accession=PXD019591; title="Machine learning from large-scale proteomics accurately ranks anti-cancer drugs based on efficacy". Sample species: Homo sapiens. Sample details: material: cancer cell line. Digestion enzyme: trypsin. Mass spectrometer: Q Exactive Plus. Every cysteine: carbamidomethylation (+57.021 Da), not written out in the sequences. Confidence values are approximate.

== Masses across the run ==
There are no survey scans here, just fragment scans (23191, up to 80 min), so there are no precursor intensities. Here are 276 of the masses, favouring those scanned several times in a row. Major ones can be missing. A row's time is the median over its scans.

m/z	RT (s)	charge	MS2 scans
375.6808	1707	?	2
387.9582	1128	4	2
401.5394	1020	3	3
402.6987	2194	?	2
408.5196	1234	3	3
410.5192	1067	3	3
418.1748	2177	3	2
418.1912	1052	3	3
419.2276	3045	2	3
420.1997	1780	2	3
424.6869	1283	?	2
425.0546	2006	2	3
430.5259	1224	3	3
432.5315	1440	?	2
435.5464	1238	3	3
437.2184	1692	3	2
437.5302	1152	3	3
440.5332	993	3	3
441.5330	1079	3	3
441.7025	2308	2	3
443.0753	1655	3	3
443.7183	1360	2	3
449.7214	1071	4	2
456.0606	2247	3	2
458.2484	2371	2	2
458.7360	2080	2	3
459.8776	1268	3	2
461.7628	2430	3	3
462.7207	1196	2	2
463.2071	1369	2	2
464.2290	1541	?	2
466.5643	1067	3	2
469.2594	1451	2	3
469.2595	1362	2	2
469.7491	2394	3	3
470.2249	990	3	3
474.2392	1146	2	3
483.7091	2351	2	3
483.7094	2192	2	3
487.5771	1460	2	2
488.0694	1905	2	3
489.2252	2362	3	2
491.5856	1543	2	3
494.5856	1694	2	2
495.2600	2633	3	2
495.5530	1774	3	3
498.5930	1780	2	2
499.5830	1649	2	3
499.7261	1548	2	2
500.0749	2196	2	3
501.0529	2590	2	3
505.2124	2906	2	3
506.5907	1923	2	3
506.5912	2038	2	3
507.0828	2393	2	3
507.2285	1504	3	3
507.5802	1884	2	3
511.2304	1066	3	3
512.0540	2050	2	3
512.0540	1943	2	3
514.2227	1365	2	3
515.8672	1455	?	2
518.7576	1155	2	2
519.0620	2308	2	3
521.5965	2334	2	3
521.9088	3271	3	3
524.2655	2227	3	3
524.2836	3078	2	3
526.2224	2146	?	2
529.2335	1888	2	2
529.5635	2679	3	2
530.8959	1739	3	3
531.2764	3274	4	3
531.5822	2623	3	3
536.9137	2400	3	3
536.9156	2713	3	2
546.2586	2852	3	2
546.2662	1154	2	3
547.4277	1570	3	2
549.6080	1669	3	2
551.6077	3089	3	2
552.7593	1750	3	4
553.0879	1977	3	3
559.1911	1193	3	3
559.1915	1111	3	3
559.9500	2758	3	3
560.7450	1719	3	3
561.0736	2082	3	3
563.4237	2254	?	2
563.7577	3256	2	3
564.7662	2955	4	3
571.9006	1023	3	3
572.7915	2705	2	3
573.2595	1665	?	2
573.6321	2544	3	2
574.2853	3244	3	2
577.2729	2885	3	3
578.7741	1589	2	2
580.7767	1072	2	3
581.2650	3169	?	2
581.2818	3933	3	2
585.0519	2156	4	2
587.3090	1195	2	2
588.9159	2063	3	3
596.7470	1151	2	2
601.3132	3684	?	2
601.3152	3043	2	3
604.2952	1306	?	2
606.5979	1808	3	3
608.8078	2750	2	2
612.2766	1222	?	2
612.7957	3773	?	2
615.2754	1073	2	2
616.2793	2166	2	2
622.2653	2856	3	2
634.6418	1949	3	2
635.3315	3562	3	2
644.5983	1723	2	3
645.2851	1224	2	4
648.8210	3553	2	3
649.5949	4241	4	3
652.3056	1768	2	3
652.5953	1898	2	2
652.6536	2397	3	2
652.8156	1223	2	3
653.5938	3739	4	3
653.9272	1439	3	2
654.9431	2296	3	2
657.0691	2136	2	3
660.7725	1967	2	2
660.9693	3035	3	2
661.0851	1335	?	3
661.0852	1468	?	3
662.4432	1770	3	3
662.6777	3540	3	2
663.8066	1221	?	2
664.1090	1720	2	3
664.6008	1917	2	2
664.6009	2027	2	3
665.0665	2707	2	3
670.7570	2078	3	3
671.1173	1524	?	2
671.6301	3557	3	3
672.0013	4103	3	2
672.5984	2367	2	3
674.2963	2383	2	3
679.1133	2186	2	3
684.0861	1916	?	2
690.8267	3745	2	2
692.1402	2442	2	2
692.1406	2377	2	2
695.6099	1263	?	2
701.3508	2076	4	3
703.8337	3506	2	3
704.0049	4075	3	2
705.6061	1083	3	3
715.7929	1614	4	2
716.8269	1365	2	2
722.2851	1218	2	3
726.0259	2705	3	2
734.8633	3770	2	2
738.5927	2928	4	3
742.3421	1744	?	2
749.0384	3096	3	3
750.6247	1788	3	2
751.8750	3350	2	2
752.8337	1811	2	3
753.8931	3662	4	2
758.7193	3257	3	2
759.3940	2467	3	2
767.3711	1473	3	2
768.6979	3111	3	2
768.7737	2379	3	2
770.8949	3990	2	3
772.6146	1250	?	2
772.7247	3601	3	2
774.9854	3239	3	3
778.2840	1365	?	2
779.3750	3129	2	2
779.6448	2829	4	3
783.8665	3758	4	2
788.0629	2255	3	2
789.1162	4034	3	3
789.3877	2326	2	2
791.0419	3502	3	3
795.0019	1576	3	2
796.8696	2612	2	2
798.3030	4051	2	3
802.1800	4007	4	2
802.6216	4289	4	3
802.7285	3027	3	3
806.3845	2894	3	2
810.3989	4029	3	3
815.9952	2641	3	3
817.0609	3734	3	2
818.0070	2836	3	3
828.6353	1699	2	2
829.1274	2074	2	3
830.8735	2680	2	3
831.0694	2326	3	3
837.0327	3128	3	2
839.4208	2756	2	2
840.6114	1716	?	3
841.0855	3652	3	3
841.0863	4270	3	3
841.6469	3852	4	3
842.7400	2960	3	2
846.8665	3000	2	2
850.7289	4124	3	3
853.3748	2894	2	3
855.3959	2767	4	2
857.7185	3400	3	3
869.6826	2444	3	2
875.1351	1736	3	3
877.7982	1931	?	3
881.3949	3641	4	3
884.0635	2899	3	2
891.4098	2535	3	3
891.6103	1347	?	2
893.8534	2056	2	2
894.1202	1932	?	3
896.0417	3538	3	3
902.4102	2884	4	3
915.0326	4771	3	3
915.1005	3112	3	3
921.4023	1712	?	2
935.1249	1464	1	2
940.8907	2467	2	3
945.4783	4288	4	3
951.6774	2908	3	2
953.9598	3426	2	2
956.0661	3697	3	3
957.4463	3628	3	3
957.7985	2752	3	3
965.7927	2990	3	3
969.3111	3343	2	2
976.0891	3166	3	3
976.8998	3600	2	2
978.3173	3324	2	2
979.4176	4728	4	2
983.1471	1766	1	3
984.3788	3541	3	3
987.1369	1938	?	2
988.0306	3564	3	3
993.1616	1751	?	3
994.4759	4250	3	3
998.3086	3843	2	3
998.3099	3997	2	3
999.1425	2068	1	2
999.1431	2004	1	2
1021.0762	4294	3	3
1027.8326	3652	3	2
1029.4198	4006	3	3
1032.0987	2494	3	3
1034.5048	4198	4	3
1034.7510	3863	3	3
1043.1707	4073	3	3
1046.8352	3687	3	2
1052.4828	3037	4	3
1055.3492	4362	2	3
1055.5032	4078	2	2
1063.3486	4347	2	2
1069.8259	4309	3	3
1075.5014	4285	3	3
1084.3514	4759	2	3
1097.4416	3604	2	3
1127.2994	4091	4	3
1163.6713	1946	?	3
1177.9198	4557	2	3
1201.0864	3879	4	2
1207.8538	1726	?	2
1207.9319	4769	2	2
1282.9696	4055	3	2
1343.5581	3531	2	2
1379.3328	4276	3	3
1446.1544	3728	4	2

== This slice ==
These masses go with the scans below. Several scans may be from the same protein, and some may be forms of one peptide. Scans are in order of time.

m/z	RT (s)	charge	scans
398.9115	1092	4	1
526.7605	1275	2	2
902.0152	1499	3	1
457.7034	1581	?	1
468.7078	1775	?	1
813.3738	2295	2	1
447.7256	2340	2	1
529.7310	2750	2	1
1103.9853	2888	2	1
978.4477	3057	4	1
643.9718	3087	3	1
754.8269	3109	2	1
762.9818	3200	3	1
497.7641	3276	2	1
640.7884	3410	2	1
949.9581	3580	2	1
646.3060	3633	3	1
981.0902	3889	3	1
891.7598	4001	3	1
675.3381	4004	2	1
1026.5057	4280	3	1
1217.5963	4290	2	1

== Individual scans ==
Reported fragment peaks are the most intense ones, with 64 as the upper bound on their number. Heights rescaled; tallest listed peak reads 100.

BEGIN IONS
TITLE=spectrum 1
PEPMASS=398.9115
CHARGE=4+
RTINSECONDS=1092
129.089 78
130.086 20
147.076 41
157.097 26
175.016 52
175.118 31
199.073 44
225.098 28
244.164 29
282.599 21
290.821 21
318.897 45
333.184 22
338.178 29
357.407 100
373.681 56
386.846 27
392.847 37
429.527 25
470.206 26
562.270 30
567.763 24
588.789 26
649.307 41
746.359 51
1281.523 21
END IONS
What each peak is:
mz,ion
373.68,y6++
746.36,y6
147.08,a2
649.31,y5
175.12,y1
562.27,y4
338.18,y2
Potential peptides: {"SSGSHSHS[Phospho]PSSHYR": 0.35, "SS[Phospho]GSHSHSPSSHYR": 0.15, "SSGS[Phospho]HSHSPSSHYR": 0.15, "S[Phospho]SGSHSHSPSSHYR": 0.15}
Protein: Protein MTSS 1 (MTSS1, O43312), if the peptide is right

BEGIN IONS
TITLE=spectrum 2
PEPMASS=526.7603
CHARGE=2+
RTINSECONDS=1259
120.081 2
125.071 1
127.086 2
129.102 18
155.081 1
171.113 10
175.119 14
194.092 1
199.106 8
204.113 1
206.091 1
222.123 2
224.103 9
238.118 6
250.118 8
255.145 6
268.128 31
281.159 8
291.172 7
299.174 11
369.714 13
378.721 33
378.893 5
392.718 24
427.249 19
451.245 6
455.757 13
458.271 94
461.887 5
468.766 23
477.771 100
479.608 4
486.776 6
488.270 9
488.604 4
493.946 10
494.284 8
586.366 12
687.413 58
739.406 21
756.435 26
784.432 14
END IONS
What each peak is:
mz,ion
477.77,precursor-H3PO4++
458.27,y4
687.41,y6
378.72,y7-H3PO4++
268.13,b3-H3PO4
756.44,y7-H3PO4
427.25,y8-H3PO4++
175.12,y1
586.37,y5
171.11,a2
199.11,b2
Potential peptides: {"TPS[Phospho]TKPSVR": 0.98}
Protein: Protein MTSS 1 (MTSS1, O43312)

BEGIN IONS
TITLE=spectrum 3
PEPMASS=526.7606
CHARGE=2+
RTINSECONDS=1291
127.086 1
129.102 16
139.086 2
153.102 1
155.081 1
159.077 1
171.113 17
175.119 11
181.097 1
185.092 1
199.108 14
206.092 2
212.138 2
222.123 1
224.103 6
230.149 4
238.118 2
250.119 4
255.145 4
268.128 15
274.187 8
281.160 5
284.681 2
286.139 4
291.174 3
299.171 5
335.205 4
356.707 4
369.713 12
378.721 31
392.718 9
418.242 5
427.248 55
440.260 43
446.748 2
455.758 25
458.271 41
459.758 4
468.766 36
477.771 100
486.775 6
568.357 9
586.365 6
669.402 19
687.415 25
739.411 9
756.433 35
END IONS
Same precursor as scan 2. A modification may sit on another residue here, which would move the fragments between the two sites. The peaks in common include scan 2's b2, y1, y4 and y5.
What each peak is:
mz,ion
477.77,precursor-H3PO4++
427.25,y8-H3PO4++
440.26,y4-H2O
458.27,y4
756.43,y7-H3PO4
378.72,y7-H3PO4++
669.40,y6-H3PO4
171.11,a2
268.13,b3-H2O
199.11,b2
175.12,y1
568.36,y5-H2O
274.19,y2
586.37,y5
335.21,y6-H3PO4++
286.14,b3
284.68,y5-H2O++
185.09,int PS
181.10,b2-H2O
Potential peptides: {"TPST[Phospho]KPSVR": 0.70, "TPS[Phospho]TKPSVR": 0.20, "TPSTKPS[Phospho]VR": 0.10}
Protein: Protein MTSS 1 (MTSS1, O43312)

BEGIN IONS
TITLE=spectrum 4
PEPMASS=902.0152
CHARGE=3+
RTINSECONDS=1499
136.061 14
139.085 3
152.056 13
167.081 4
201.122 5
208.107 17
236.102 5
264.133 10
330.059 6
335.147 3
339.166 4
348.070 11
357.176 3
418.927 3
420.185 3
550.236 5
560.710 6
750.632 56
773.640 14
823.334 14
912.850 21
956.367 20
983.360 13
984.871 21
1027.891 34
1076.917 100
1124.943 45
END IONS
What each peak is:
mz,ion
1076.92,y23++
912.85,y19++
984.87,b22++
956.37,y20++
823.33,y7
983.36,y8
560.71,y9++
201.12,b2
550.24,y4
339.17,int PPSG
357.18,b4-H3PO4
335.15,y2
Potential peptides: {"LSSS[Phospho]PPSGSGGGGGASSSSHCSGESQCR": 0.65, "LSS[Phospho]SPPSGSGGGGGASSSSHCSGESQCR": 0.20}
Protein: Nuclear protein AMMECR1 (AMMECR1, Q9Y4X0)

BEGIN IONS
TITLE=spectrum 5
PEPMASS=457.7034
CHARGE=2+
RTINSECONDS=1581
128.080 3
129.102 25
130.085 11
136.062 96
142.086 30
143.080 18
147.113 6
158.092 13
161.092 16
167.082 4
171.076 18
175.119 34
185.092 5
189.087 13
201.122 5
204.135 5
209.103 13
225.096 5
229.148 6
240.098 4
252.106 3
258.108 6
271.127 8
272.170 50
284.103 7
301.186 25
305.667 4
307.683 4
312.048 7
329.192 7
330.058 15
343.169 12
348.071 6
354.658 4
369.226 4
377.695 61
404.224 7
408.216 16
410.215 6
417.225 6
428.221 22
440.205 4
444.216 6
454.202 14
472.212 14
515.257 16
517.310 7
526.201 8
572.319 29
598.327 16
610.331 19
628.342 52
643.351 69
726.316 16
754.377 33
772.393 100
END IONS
What each peak is:
mz,ion
628.34,y6-H3PO4
272.17,y2
175.12,y1
428.22,y4-H3PO4
171.08,b2-H2O
161.09,a2
726.32,y6
158.09,y1-NH3
189.09,b2
526.20,y4
258.11,b3-H2O
354.66,y6-H2O++
Potential peptides: {"STSLSS[Phospho]PR": 0.70, "STSLS[Phospho]SPR": 0.25}
Protein: E3 ubiquitin-protein ligase Topors (TOPORS, Q9NS56)

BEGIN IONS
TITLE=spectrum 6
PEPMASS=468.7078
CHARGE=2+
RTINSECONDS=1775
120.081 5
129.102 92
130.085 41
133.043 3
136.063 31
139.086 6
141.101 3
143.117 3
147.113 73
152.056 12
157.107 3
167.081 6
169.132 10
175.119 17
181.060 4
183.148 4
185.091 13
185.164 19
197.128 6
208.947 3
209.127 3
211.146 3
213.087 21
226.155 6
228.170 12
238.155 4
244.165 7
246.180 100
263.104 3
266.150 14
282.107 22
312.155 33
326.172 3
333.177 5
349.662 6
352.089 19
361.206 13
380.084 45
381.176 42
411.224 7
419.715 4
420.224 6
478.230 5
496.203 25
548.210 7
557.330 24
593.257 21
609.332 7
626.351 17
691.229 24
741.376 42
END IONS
What each peak is:
mz,ion
246.18,y2
129.10,y1-H2O
147.11,y1
380.08,b3
741.38,y7-H3PO4
130.09,y1-NH3
312.16,int PVD
691.23,b6
557.33,y5
282.11,b3-H3PO4
593.26,b6-H3PO4
213.09,b2
352.09,a3
626.35,y6-H3PO4
185.09,a2
361.21,y3
228.17,y2-H2O
169.13,int PV-CO
411.22,int PVDV
197.13,int PV
478.23,b5-H3PO4
419.72,precursor-H3PO4++
Potential peptides: {"PDS[Phospho]PVDVK": 0.99}
Protein: Protein CBFA2T1 (RUNX1T1, Q06455)

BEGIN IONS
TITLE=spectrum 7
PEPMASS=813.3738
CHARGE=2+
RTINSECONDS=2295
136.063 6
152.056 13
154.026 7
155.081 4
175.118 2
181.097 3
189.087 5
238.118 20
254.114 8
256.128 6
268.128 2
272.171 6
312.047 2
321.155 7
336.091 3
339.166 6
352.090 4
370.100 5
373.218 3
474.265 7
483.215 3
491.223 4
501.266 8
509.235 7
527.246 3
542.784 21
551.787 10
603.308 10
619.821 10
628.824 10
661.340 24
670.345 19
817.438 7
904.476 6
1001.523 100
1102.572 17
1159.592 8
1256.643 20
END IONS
What each peak is:
mz,ion
1001.52,y9
542.78,y10-H2O++
238.12,int PGT-H2O
1256.64,y12
670.35,y13-H3PO4++
1102.57,y10
551.79,y10++
603.31,y5
628.82,y12++
619.82,y12-H2O++
501.27,y9++
1159.59,y11
817.44,y7
474.27,y4
904.48,y8
256.13,int PGT
272.17,y2
370.10,b3
189.09,b2
352.09,b3-H2O
155.08,int PG
527.25,b6-H3PO4
336.09,int T[Phospho]PG
373.22,y3
175.12,y1
Potential peptides: {"STT[Phospho]PGTPSTIETTPR": 0.98}
Protein: Protein CBFA2T1 (RUNX1T1, Q06455)

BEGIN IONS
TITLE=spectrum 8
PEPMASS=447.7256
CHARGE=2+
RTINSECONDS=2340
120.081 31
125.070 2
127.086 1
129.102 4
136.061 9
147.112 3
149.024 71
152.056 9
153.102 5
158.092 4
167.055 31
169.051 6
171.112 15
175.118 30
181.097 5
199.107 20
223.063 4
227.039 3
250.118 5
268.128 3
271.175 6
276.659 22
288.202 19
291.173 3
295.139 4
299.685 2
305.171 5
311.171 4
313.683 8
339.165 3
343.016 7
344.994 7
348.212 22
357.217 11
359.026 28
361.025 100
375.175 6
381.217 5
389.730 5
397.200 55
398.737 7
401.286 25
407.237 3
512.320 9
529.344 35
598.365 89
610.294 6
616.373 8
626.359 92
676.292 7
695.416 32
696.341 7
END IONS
What each peak is:
mz,ion
598.37,y5-H3PO4
397.20,y6++
529.34,y4
695.42,y6-H3PO4
175.12,y1
401.29,y3
348.21,y6-H3PO4++
199.11,b2
288.20,y2
171.11,a2
512.32,y4-NH3
696.34,y5
398.74,precursor-H3PO4++
271.18,y2-NH3
181.10,b2-H2O
158.09,y1-NH3
268.13,b3-H3PO4
299.69,y5-H3PO4++
Potential peptides: {"TPS[Phospho]QIIR": 0.99}
Protein: OTU domain-containing protein 4 (OTUD4, Q01804)

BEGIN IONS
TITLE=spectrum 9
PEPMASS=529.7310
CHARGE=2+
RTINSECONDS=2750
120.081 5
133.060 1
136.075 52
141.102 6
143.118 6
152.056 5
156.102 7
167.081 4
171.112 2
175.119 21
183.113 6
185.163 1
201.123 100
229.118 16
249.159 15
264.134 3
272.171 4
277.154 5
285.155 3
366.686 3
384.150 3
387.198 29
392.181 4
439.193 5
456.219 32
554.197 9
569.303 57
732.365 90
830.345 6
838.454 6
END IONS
What each peak is:
mz,ion
201.12,a2
732.37,y6-H3PO4
569.30,y5-H3PO4
136.08,imm Y
456.22,y4-H3PO4
387.20,y3
175.12,y1
229.12,b2
249.16,int IY-CO
554.20,y4
830.35,y6
277.15,int IY
392.18,b3
285.16,y5-H3PO4++
366.69,y6-H3PO4++
Potential peptides: {"DIYLS[Phospho]PDR": 0.99}
Protein: U2 small nuclear ribonucleoprotein auxiliary factor 35 kDa subunit-related protein 2 (ZRSR2, Q15696)

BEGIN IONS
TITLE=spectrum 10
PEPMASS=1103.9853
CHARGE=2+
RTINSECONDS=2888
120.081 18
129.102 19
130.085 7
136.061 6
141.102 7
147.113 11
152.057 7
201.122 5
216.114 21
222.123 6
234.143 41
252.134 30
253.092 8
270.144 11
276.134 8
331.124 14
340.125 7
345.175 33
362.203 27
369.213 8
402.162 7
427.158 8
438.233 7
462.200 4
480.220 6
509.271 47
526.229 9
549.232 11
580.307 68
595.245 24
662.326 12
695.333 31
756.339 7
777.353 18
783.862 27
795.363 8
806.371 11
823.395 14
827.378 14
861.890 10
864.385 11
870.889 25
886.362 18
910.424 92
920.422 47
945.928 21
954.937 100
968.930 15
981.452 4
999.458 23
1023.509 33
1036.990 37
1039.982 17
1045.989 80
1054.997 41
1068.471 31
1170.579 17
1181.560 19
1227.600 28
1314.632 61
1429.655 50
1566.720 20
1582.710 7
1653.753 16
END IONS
What each peak is:
mz,ion
954.94,y18-H3PO4++
910.42,y8
580.31,y5
1314.63,y12
1429.66,y13
509.27,y4
920.42,y17++
1055.00,precursor-H3PO4++
234.14,y2
345.18,y3-NH3
1023.51,y9
695.33,y6
1227.60,y11
362.20,y3
783.86,y14++
870.89,y16++
1566.72,y14
129.10,y1-H2O
120.08,imm F
1170.58,y10
1653.75,y15
827.38,y15++
823.40,y7
331.12,int SQD
147.11,y1
270.14,b3-H3PO4
806.37,y7-NH3
861.89,y16-H2O++
276.13,int FQ
369.21,b4-H3PO4
427.16,int SSHD
795.36,b8-H3PO4
253.09,int HD
340.13,a3
402.16,int SQDA
130.09,y1-NH3
201.12,b2
462.20,int QDAF
Potential peptides: {"LSS[Phospho]VSSHDSGFISQDAFQSK": 0.90, "LSSVS[Phospho]SHDSGFISQDAFQSK": 0.05}
Protein: Protein MTSS 1 (MTSS1, O43312)

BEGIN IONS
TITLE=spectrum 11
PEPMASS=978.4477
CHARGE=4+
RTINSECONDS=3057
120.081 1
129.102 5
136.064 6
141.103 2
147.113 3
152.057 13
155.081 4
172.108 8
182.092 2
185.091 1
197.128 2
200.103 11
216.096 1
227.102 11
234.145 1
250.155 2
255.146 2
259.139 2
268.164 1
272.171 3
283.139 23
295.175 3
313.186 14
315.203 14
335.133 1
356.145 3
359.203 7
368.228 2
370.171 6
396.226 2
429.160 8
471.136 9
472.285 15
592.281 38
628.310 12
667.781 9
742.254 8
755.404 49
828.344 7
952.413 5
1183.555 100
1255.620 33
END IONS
What each peak is:
mz,ion
1183.56,y11
755.40,y7
592.28,y11++
283.14,int PGQ
472.29,y4
313.19,b3
227.10,int PE
200.10,b2
172.11,a2
429.16,int PESD
359.20,y3
155.08,int PG
272.17,y2
295.18,b3-H2O
182.09,b2-H2O
396.23,int PGQI
255.15,y2-NH3
185.09,int PS
Potential peptides: {"QAIPESEAEDQEREPPSATVS[Phospho]PGQIPESDPADLSPR isolated at M+1": 0.35, "QAIPES[Phospho]EAEDQEREPPSATVSPGQIPESDPADLSPR isolated at M+1": 0.10, "QAIPESEAEDQEREPPS[Phospho]ATVSPGQIPESDPADLSPR isolated at M+1": 0.10}
Protein: Protein MTSS 1 (MTSS1, O43312), if the peptide is right

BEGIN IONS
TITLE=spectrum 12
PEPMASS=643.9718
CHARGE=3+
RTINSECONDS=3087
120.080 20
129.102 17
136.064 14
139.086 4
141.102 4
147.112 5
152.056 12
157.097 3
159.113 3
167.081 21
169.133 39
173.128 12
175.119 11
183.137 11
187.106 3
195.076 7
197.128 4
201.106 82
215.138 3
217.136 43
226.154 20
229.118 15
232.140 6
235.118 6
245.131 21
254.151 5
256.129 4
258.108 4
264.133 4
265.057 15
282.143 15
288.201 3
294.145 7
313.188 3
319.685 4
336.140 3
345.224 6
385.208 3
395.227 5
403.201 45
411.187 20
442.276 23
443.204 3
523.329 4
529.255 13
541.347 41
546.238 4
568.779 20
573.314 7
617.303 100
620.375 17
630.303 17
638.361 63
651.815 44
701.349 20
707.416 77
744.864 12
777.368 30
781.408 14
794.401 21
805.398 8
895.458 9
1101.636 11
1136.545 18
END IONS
What each peak is:
mz,ion
617.30,y11++
651.82,y12-H3PO4++
217.14,a2
442.28,y4
245.13,b2
794.40,y15-H3PO4++
568.78,y10++
701.35,y13-H3PO4++
1136.55,y10
630.30,b12-H3PO4++
781.41,y7
744.86,y14-H3PO4++
175.12,y1
573.31,y5
232.14,y2
345.22,y3
Potential peptides: {"IMVSVS[Phospho]PPEEHAMPIGR": 0.99}
Protein: Transcription factor ETV6 (ETV6, P41212)

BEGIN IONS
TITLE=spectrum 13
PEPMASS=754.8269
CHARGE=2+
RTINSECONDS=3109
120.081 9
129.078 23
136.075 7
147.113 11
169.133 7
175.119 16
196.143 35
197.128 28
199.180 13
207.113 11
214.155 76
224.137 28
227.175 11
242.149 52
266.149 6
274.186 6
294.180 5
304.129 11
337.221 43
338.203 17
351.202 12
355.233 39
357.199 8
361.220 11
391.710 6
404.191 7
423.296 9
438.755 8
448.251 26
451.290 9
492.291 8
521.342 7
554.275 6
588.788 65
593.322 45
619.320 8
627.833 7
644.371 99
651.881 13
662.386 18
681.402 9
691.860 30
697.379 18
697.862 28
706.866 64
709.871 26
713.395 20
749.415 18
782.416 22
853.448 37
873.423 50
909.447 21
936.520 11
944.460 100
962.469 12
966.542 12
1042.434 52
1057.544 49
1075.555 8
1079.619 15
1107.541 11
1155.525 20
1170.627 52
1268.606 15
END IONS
What each peak is:
mz,ion
644.37,y6-H2O
588.79,y11-H3PO4++
909.45,y8
749.42,y7
662.39,y6
351.20,y3
147.11,y1
304.13,b3-H3PO4
1107.54,y10
207.11,a2
120.08,imm F
136.08,imm Y
554.28,y10++
294.18,y2
Potential peptides: {"AYS[Phospho]PTCSPTLGFK": 0.99}
Protein: Transcription factor Gibbin (AHDC1, Q5TGY3)

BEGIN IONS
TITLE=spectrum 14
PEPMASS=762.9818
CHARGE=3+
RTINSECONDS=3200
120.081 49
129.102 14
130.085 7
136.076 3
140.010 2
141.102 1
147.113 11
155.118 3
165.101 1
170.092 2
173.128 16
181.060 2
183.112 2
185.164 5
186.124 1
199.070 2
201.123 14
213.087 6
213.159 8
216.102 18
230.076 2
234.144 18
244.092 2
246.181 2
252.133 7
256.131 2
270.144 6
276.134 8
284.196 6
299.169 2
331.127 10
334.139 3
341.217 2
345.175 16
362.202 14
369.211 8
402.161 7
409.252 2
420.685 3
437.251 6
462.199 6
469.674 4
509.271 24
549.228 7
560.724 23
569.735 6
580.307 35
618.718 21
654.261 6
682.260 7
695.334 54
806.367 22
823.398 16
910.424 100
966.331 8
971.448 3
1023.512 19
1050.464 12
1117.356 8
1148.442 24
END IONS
What each peak is:
mz,ion
910.42,y8
695.33,y6
120.08,imm F
580.31,y5
509.27,y4
806.37,y7-NH3
1023.51,y9
234.14,y2
345.18,y3-NH3
823.40,y7
173.13,a2
201.12,b2
129.10,y1-H2O
362.20,y3
147.11,y1
331.13,int SQD
276.13,int FQ
369.21,b4-H3PO4
1117.36,b10
402.16,int SQDA
130.09,y1-NH3
270.14,b3-H3PO4
462.20,int QDAF
334.14,int DAF
244.09,int QD
183.11,b2-H2O
Potential peptides: {"LSS[Phospho]VSSHDS[Phospho]GFISQDAFQSK": 0.25, "LSS[Phospho]VS[Phospho]SHDSGFISQDAFQSK": 0.25, "LSS[Phospho]VSS[Phospho]HDSGFISQDAFQSK": 0.20, "LSSVS[Phospho]SHDS[Phospho]GFISQDAFQSK": 0.05}
Protein: Protein MTSS 1 (MTSS1, O43312), if the peptide is right

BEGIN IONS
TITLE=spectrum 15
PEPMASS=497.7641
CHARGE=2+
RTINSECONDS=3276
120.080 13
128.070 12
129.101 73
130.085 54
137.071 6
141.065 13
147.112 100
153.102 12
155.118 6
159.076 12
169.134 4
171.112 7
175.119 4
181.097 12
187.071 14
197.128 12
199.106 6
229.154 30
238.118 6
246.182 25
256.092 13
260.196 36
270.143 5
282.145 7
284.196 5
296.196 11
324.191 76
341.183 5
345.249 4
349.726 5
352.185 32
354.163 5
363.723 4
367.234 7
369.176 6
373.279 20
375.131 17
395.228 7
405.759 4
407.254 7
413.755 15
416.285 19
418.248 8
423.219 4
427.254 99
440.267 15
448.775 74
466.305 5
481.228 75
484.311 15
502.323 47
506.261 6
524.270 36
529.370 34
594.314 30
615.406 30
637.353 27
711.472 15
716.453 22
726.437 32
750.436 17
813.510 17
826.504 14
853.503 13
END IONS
What each peak is:
mz,ion
147.11,y1
448.78,precursor-H3PO4++
129.10,y1-H2O
130.09,y1-NH3
502.32,y4
524.27,b5-H3PO4
260.20,y2
615.41,y5
637.35,b6-H3PO4
716.45,y6
373.28,y3
813.51,y7
750.44,b7-H3PO4
484.31,y4-H2O
181.10,b2-H3PO4
282.15,b3-H3PO4
395.23,b4-H3PO4
407.25,y7++
349.73,y6-H2O++
Potential peptides: {"T[Phospho]PTLEILK": 0.99}
Protein: Tyrosine-protein kinase Fes/Fps (FES, P07332)

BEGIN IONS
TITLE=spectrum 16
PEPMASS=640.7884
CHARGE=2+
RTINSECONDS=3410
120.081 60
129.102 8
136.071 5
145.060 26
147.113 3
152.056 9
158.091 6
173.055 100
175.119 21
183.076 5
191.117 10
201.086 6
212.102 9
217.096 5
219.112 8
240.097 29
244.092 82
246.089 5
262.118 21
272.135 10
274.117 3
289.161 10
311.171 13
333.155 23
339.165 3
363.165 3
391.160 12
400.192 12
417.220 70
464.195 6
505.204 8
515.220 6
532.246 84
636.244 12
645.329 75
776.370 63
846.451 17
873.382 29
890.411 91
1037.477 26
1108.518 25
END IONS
What each peak is:
mz,ion
173.06,b1
890.41,y7
532.25,y4
244.09,b2
645.33,y5
417.22,y3
776.37,y6
120.08,imm F
873.38,y7-NH3
145.06,a1
1037.48,y8
1108.52,y9
333.16,int AFN
262.12,int FN
175.12,y1
400.19,y3-NH3
391.16,b3
636.24,b5
191.12,int AF-CO
289.16,y2
272.14,y2-NH3
505.20,b4
219.11,int AF
464.20,int AFNM
515.22,y4-NH3
158.09,y1-NH3
246.09,int NM
363.17,a3
Potential peptides: {"[Carbamyl]-EAFNMIDQNR": 0.90}
Protein: Myosin regulatory light chain 12A (MYL12A, P19105) (or a close relative)

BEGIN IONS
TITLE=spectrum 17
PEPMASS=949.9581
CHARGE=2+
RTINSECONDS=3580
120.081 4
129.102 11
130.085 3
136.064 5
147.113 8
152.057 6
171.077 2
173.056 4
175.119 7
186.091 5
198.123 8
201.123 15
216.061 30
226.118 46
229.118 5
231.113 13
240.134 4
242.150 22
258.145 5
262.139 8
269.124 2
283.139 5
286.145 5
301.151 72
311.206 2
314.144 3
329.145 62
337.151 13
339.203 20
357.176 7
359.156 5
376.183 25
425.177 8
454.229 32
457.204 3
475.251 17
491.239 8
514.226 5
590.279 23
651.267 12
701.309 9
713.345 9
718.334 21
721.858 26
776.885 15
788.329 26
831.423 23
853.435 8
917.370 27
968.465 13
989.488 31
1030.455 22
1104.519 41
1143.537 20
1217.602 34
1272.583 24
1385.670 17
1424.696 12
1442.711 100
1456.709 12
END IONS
What each peak is:
mz,ion
1442.71,y13
301.15,a3
329.15,b3
226.12,int QP
1104.52,y10
1217.60,y11
454.23,int DIQP
989.49,y9
216.06,b2
721.86,y13++
376.18,y3
590.28,y5
831.42,y7
242.15,int IQ
718.33,y6
339.20,int IQP
475.25,y4
776.89,y14-H2O++
201.12,int DI-CO
1424.70,y13-H2O
129.10,y1-H2O
701.31,y6-NH3
713.35,y13-NH3++
147.11,y1
198.12,int QP-CO
262.14,y2
357.18,int DIQ
359.16,y3-NH3
229.12,int DI
130.09,y1-NH3
457.20,b4
Potential peptides: {"[Carbamyl]-GDIQPQLDSALQDVNDK": 0.85}
Protein: Protein MTSS 1 (MTSS1, O43312)

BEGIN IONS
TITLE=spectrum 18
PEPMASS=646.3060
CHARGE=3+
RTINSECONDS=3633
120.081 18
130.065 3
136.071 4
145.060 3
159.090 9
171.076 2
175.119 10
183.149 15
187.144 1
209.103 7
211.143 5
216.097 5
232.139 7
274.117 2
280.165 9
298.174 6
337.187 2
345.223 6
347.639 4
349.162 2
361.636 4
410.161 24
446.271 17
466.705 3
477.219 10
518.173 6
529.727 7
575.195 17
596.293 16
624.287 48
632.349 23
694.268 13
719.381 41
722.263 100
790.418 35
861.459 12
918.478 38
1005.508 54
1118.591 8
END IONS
What each peak is:
mz,ion
722.26,b7
1005.51,y10
624.29,b7-H3PO4
719.38,y6
918.48,y9
790.42,y7
410.16,b8++
632.35,y5
120.08,imm F
575.20,b6
446.27,y4
183.15,int PL-CO
694.27,a7
861.46,y8
175.12,y1
477.22,b6-H3PO4
280.17,int PLS-H2O
159.09,imm W
1118.59,y11
209.10,b2
529.73,b11-H2O++
232.14,y2
518.17,b5
298.17,int PLS
345.22,y3
211.14,int PL
216.10,int SGA
361.64,b7++
145.06,int SG
466.71,b9++
349.16,b4-H3PO4
274.12,int SW
Potential peptides: {"HAS[Phospho]AAGFPLSGAASWTLGR": 0.99}
Protein: Rho GTPase-activating protein 45 (ARHGAP45, Q92619)

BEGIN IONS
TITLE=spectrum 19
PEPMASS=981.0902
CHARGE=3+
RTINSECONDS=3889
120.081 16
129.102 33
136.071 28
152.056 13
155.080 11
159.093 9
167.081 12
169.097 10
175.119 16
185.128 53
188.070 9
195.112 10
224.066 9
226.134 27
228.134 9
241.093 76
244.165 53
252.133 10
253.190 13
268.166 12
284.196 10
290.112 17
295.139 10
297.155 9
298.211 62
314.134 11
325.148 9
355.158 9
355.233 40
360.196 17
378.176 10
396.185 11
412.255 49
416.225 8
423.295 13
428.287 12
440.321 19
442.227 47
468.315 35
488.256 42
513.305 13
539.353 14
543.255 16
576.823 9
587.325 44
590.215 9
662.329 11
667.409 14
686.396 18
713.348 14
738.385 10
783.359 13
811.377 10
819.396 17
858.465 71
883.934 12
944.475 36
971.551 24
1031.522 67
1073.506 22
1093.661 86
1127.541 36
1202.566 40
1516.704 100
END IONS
What each peak is:
mz,ion
1516.70,y12
241.09,b3-H3PO4
1031.52,y17-H2O++
587.33,y5
488.26,y4
1202.57,y10
944.48,y8
1127.54,y19++
1073.51,y9
686.40,y6
360.20,y3
175.12,y1
883.93,y14++
590.22,b6-H3PO4
159.09,imm W
Potential peptides: {"NGS[Phospho]YGESSLEAHIWQEEEEVVQANR": 0.50, "NGSY[Phospho]GESSLEAHIWQEEEEVVQANR": 0.45}
Protein: Angiomotin-like protein 1 (AMOTL1, Q8IY63)

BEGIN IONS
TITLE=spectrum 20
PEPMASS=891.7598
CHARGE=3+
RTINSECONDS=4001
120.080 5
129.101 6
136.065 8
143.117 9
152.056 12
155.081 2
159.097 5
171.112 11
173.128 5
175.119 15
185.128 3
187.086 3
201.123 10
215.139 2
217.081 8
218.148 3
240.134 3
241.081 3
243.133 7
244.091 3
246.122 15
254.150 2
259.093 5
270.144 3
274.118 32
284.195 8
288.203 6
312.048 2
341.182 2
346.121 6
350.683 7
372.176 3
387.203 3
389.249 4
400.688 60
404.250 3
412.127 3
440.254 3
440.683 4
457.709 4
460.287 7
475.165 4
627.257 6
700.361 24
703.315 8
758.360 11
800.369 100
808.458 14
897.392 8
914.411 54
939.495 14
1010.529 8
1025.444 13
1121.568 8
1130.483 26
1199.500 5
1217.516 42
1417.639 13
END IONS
What each peak is:
mz,ion
800.37,y6
400.69,y6++
914.41,y7
1217.52,y10
1130.48,y9
175.12,y1
1025.44,y8-H2O
1417.64,y12
171.11,b2
758.36,b7
201.12,int IS
143.12,a2
217.08,int SE
284.20,b3
897.39,y7-NH3
703.32,y5
460.29,y4
243.13,int EL
346.12,int SEE
288.20,y2
173.13,int IS-CO
1199.50,y10-H2O
259.09,int EE
389.25,y3
457.71,y7++
475.17,int SEEE
372.18,int EEL
412.13,int PY[Phospho]A
244.09,int EN
241.08,int EE-H2O
215.14,int TI
Potential peptides: {"GLISEEELGASVASLSSENPY[Phospho]ATIR": 0.99}
Protein: Platelet endothelial aggregation receptor 1 (PEAR1, Q5VY43)

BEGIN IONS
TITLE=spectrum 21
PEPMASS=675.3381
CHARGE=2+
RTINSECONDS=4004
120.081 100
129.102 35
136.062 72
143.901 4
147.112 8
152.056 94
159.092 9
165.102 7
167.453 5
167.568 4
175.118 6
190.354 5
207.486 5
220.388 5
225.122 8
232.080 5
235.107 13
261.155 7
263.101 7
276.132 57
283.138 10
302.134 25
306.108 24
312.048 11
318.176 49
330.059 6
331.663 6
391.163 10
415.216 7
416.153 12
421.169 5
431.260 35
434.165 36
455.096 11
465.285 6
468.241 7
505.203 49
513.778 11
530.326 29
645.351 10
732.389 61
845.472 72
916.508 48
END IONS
What each peak is:
mz,ion
120.08,imm F
845.47,y8
732.39,y7
276.13,int FQ
505.20,b4
318.18,y3
916.51,y9
434.17,b3
129.10,y1-H2O
431.26,y4
530.33,y5
302.13,int SDV
306.11,b2
416.15,b3-H2O
513.78,y10-H2O++
645.35,y6
147.11,y1
261.16,y2
415.22,int ISDV
Potential peptides: {"[Carbamyl]-DFQAISDVIGNK": 0.85}
Protein: REST corepressor 1 (RCOR1, Q9UKL0)

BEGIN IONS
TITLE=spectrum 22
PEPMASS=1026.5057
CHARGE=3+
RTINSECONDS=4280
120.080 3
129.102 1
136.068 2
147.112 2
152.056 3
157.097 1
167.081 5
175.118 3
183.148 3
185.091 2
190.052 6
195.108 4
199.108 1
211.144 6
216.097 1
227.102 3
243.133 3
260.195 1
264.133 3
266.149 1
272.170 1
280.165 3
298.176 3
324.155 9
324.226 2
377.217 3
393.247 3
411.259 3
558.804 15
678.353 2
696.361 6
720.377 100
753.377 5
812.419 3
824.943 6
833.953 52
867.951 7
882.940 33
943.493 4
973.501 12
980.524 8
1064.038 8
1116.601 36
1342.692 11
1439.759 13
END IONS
What each peak is:
mz,ion
720.38,y13++
1116.60,y10
558.80,y10++
1439.76,y13
973.50,y19++
1342.69,y12
324.16,int PPE
696.36,b9-H2O
167.08,int PS-H2O
175.12,y1
227.10,int PE
812.42,y15++
120.08,imm F
243.13,int EI
185.09,int PS
199.11,int PE-CO
157.10,int PS-CO
216.10,b3
Potential peptides: {"GGTLGGGTLGPPS[Phospho]PPGAPSPPEPGGEIELVFR": 0.40, "GGTLGGGT[Phospho]LGPPSPPGAPSPPEPGGEIELVFR": 0.15}
Protein: E3 ubiquitin-protein ligase RING1 (RING1, Q06587), if the peptide is right

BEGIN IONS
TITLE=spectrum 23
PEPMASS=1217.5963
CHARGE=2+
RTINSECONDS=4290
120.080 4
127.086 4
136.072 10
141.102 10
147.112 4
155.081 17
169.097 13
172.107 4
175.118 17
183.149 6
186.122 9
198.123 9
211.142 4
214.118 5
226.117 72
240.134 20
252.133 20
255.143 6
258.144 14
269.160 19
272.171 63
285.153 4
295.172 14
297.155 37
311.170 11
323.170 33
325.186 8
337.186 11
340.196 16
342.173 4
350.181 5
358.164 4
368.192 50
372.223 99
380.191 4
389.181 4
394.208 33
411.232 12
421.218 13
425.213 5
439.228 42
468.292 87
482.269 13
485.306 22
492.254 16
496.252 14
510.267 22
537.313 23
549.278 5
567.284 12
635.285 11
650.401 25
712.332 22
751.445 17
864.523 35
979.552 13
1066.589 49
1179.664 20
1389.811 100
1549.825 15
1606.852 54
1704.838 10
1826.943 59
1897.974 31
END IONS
What each peak is:
mz,ion
1389.81,y13-H3PO4
468.29,y4
226.12,b3
272.17,y2
1826.94,y17-H3PO4
1606.85,y15-H3PO4
368.19,b5
1066.59,y10-H3PO4
439.23,b6
297.16,b4
864.52,y8-H3PO4
1897.97,y18-H3PO4
650.40,y6-H3PO4
537.31,y5-H3PO4
510.27,b7
712.33,b9-H2O
240.13,int PAA
1179.66,y11-H3PO4
269.16,a4
175.12,y1
155.08,b2
751.45,y7-H3PO4
340.20,a5
492.25,b7-H2O
1549.83,y14-H3PO4
421.22,b6-H2O
169.10,int PA
979.55,y9-H3PO4
482.27,a7
567.28,b8
411.23,a6
635.29,y5
311.17,int PAAA
141.10,int PA-CO
1704.84,y15
198.12,a3
255.14,y2-NH3
183.15,int PL-CO
549.28,b8-H2O
350.18,b5-H2O
214.12,int AAA
127.09,a2
285.15,int AAAA
211.14,int PL
Potential peptides: {"GPAAAAAGYGCPLLSDLTLS[Phospho]PVPR": 0.99}
Protein: Transcription factor Gibbin (AHDC1, Q5TGY3)

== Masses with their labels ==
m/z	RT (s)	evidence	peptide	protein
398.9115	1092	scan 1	SSGSHSHS[Phospho]PSSHYR (only a guess)	MTSS1, if the peptide is right
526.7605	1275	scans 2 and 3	TPS[Phospho]TKPSVR	MTSS1
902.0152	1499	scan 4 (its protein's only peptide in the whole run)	LSSS[Phospho]PPSGSGGGGGASSSSHCSGESQCR (site uncertain)	AMMECR1 (rests on one peptide)
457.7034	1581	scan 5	STSLSS[Phospho]PR (site uncertain)	TOPORS
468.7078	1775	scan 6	PDS[Phospho]PVDVK	RUNX1T1
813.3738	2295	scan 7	STT[Phospho]PGTPSTIETTPR	RUNX1T1
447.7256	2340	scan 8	TPS[Phospho]QIIR	OTUD4
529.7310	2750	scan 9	DIYLS[Phospho]PDR	ZRSR2
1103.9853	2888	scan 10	LSS[Phospho]VSSHDSGFISQDAFQSK (site uncertain)	MTSS1
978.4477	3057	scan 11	QAIPESEAEDQEREPPSATVS[Phospho]PGQIPESDPADLSPR isolated at M+1 (only a guess)	MTSS1, if the peptide is right
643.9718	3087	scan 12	IMVSVS[Phospho]PPEEHAMPIGR	ETV6
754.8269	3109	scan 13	AYS[Phospho]PTCSPTLGFK	AHDC1
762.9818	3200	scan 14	LSS[Phospho]VSSHDS[Phospho]GFISQDAFQSK (only a guess)	MTSS1, if the peptide is right
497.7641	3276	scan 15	T[Phospho]PTLEILK	FES
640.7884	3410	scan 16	[Carbamyl]-EAFNMIDQNR	MYL12A (or a close relative)
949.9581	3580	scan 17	[Carbamyl]-GDIQPQLDSALQDVNDK	MTSS1
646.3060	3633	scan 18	HAS[Phospho]AAGFPLSGAASWTLGR	ARHGAP45
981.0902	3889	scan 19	NGS[Phospho]YGESSLEAHIWQEEEEVVQANR (site uncertain)	AMOTL1
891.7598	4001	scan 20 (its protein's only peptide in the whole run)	GLISEEELGASVASLSSENPY[Phospho]ATIR	PEAR1 (rests on one peptide)
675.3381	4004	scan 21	[Carbamyl]-DFQAISDVIGNK	RCOR1
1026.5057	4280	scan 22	GGTLGGGTLGPPS[Phospho]PPGAPSPPEPGGEIELVFR (only a guess)	RING1, if the peptide is right
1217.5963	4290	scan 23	GPAAAAAGYGCPLLSDLTLS[Phospho]PVPR	AHDC1

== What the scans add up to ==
- Scans 2, 3, 10 and 17: 3 peptides of Protein MTSS 1 (MTSS1, O43312). These scans cover residues 156-172, 314-333 and 592-600 of its 755 residues. Scans 1, 11 and 14 may belong here too.
- Scans 6 and 7: 2 peptides of Protein CBFA2T1 (RUNX1T1, Q06455). These scans cover residues 39-46 and 590-604 of its 604 residues.
- Scans 13 and 23: 2 peptides of Transcription factor Gibbin (AHDC1, Q5TGY3). These scans cover residues 1397-1409 and 1530-1553 of its 1603 residues.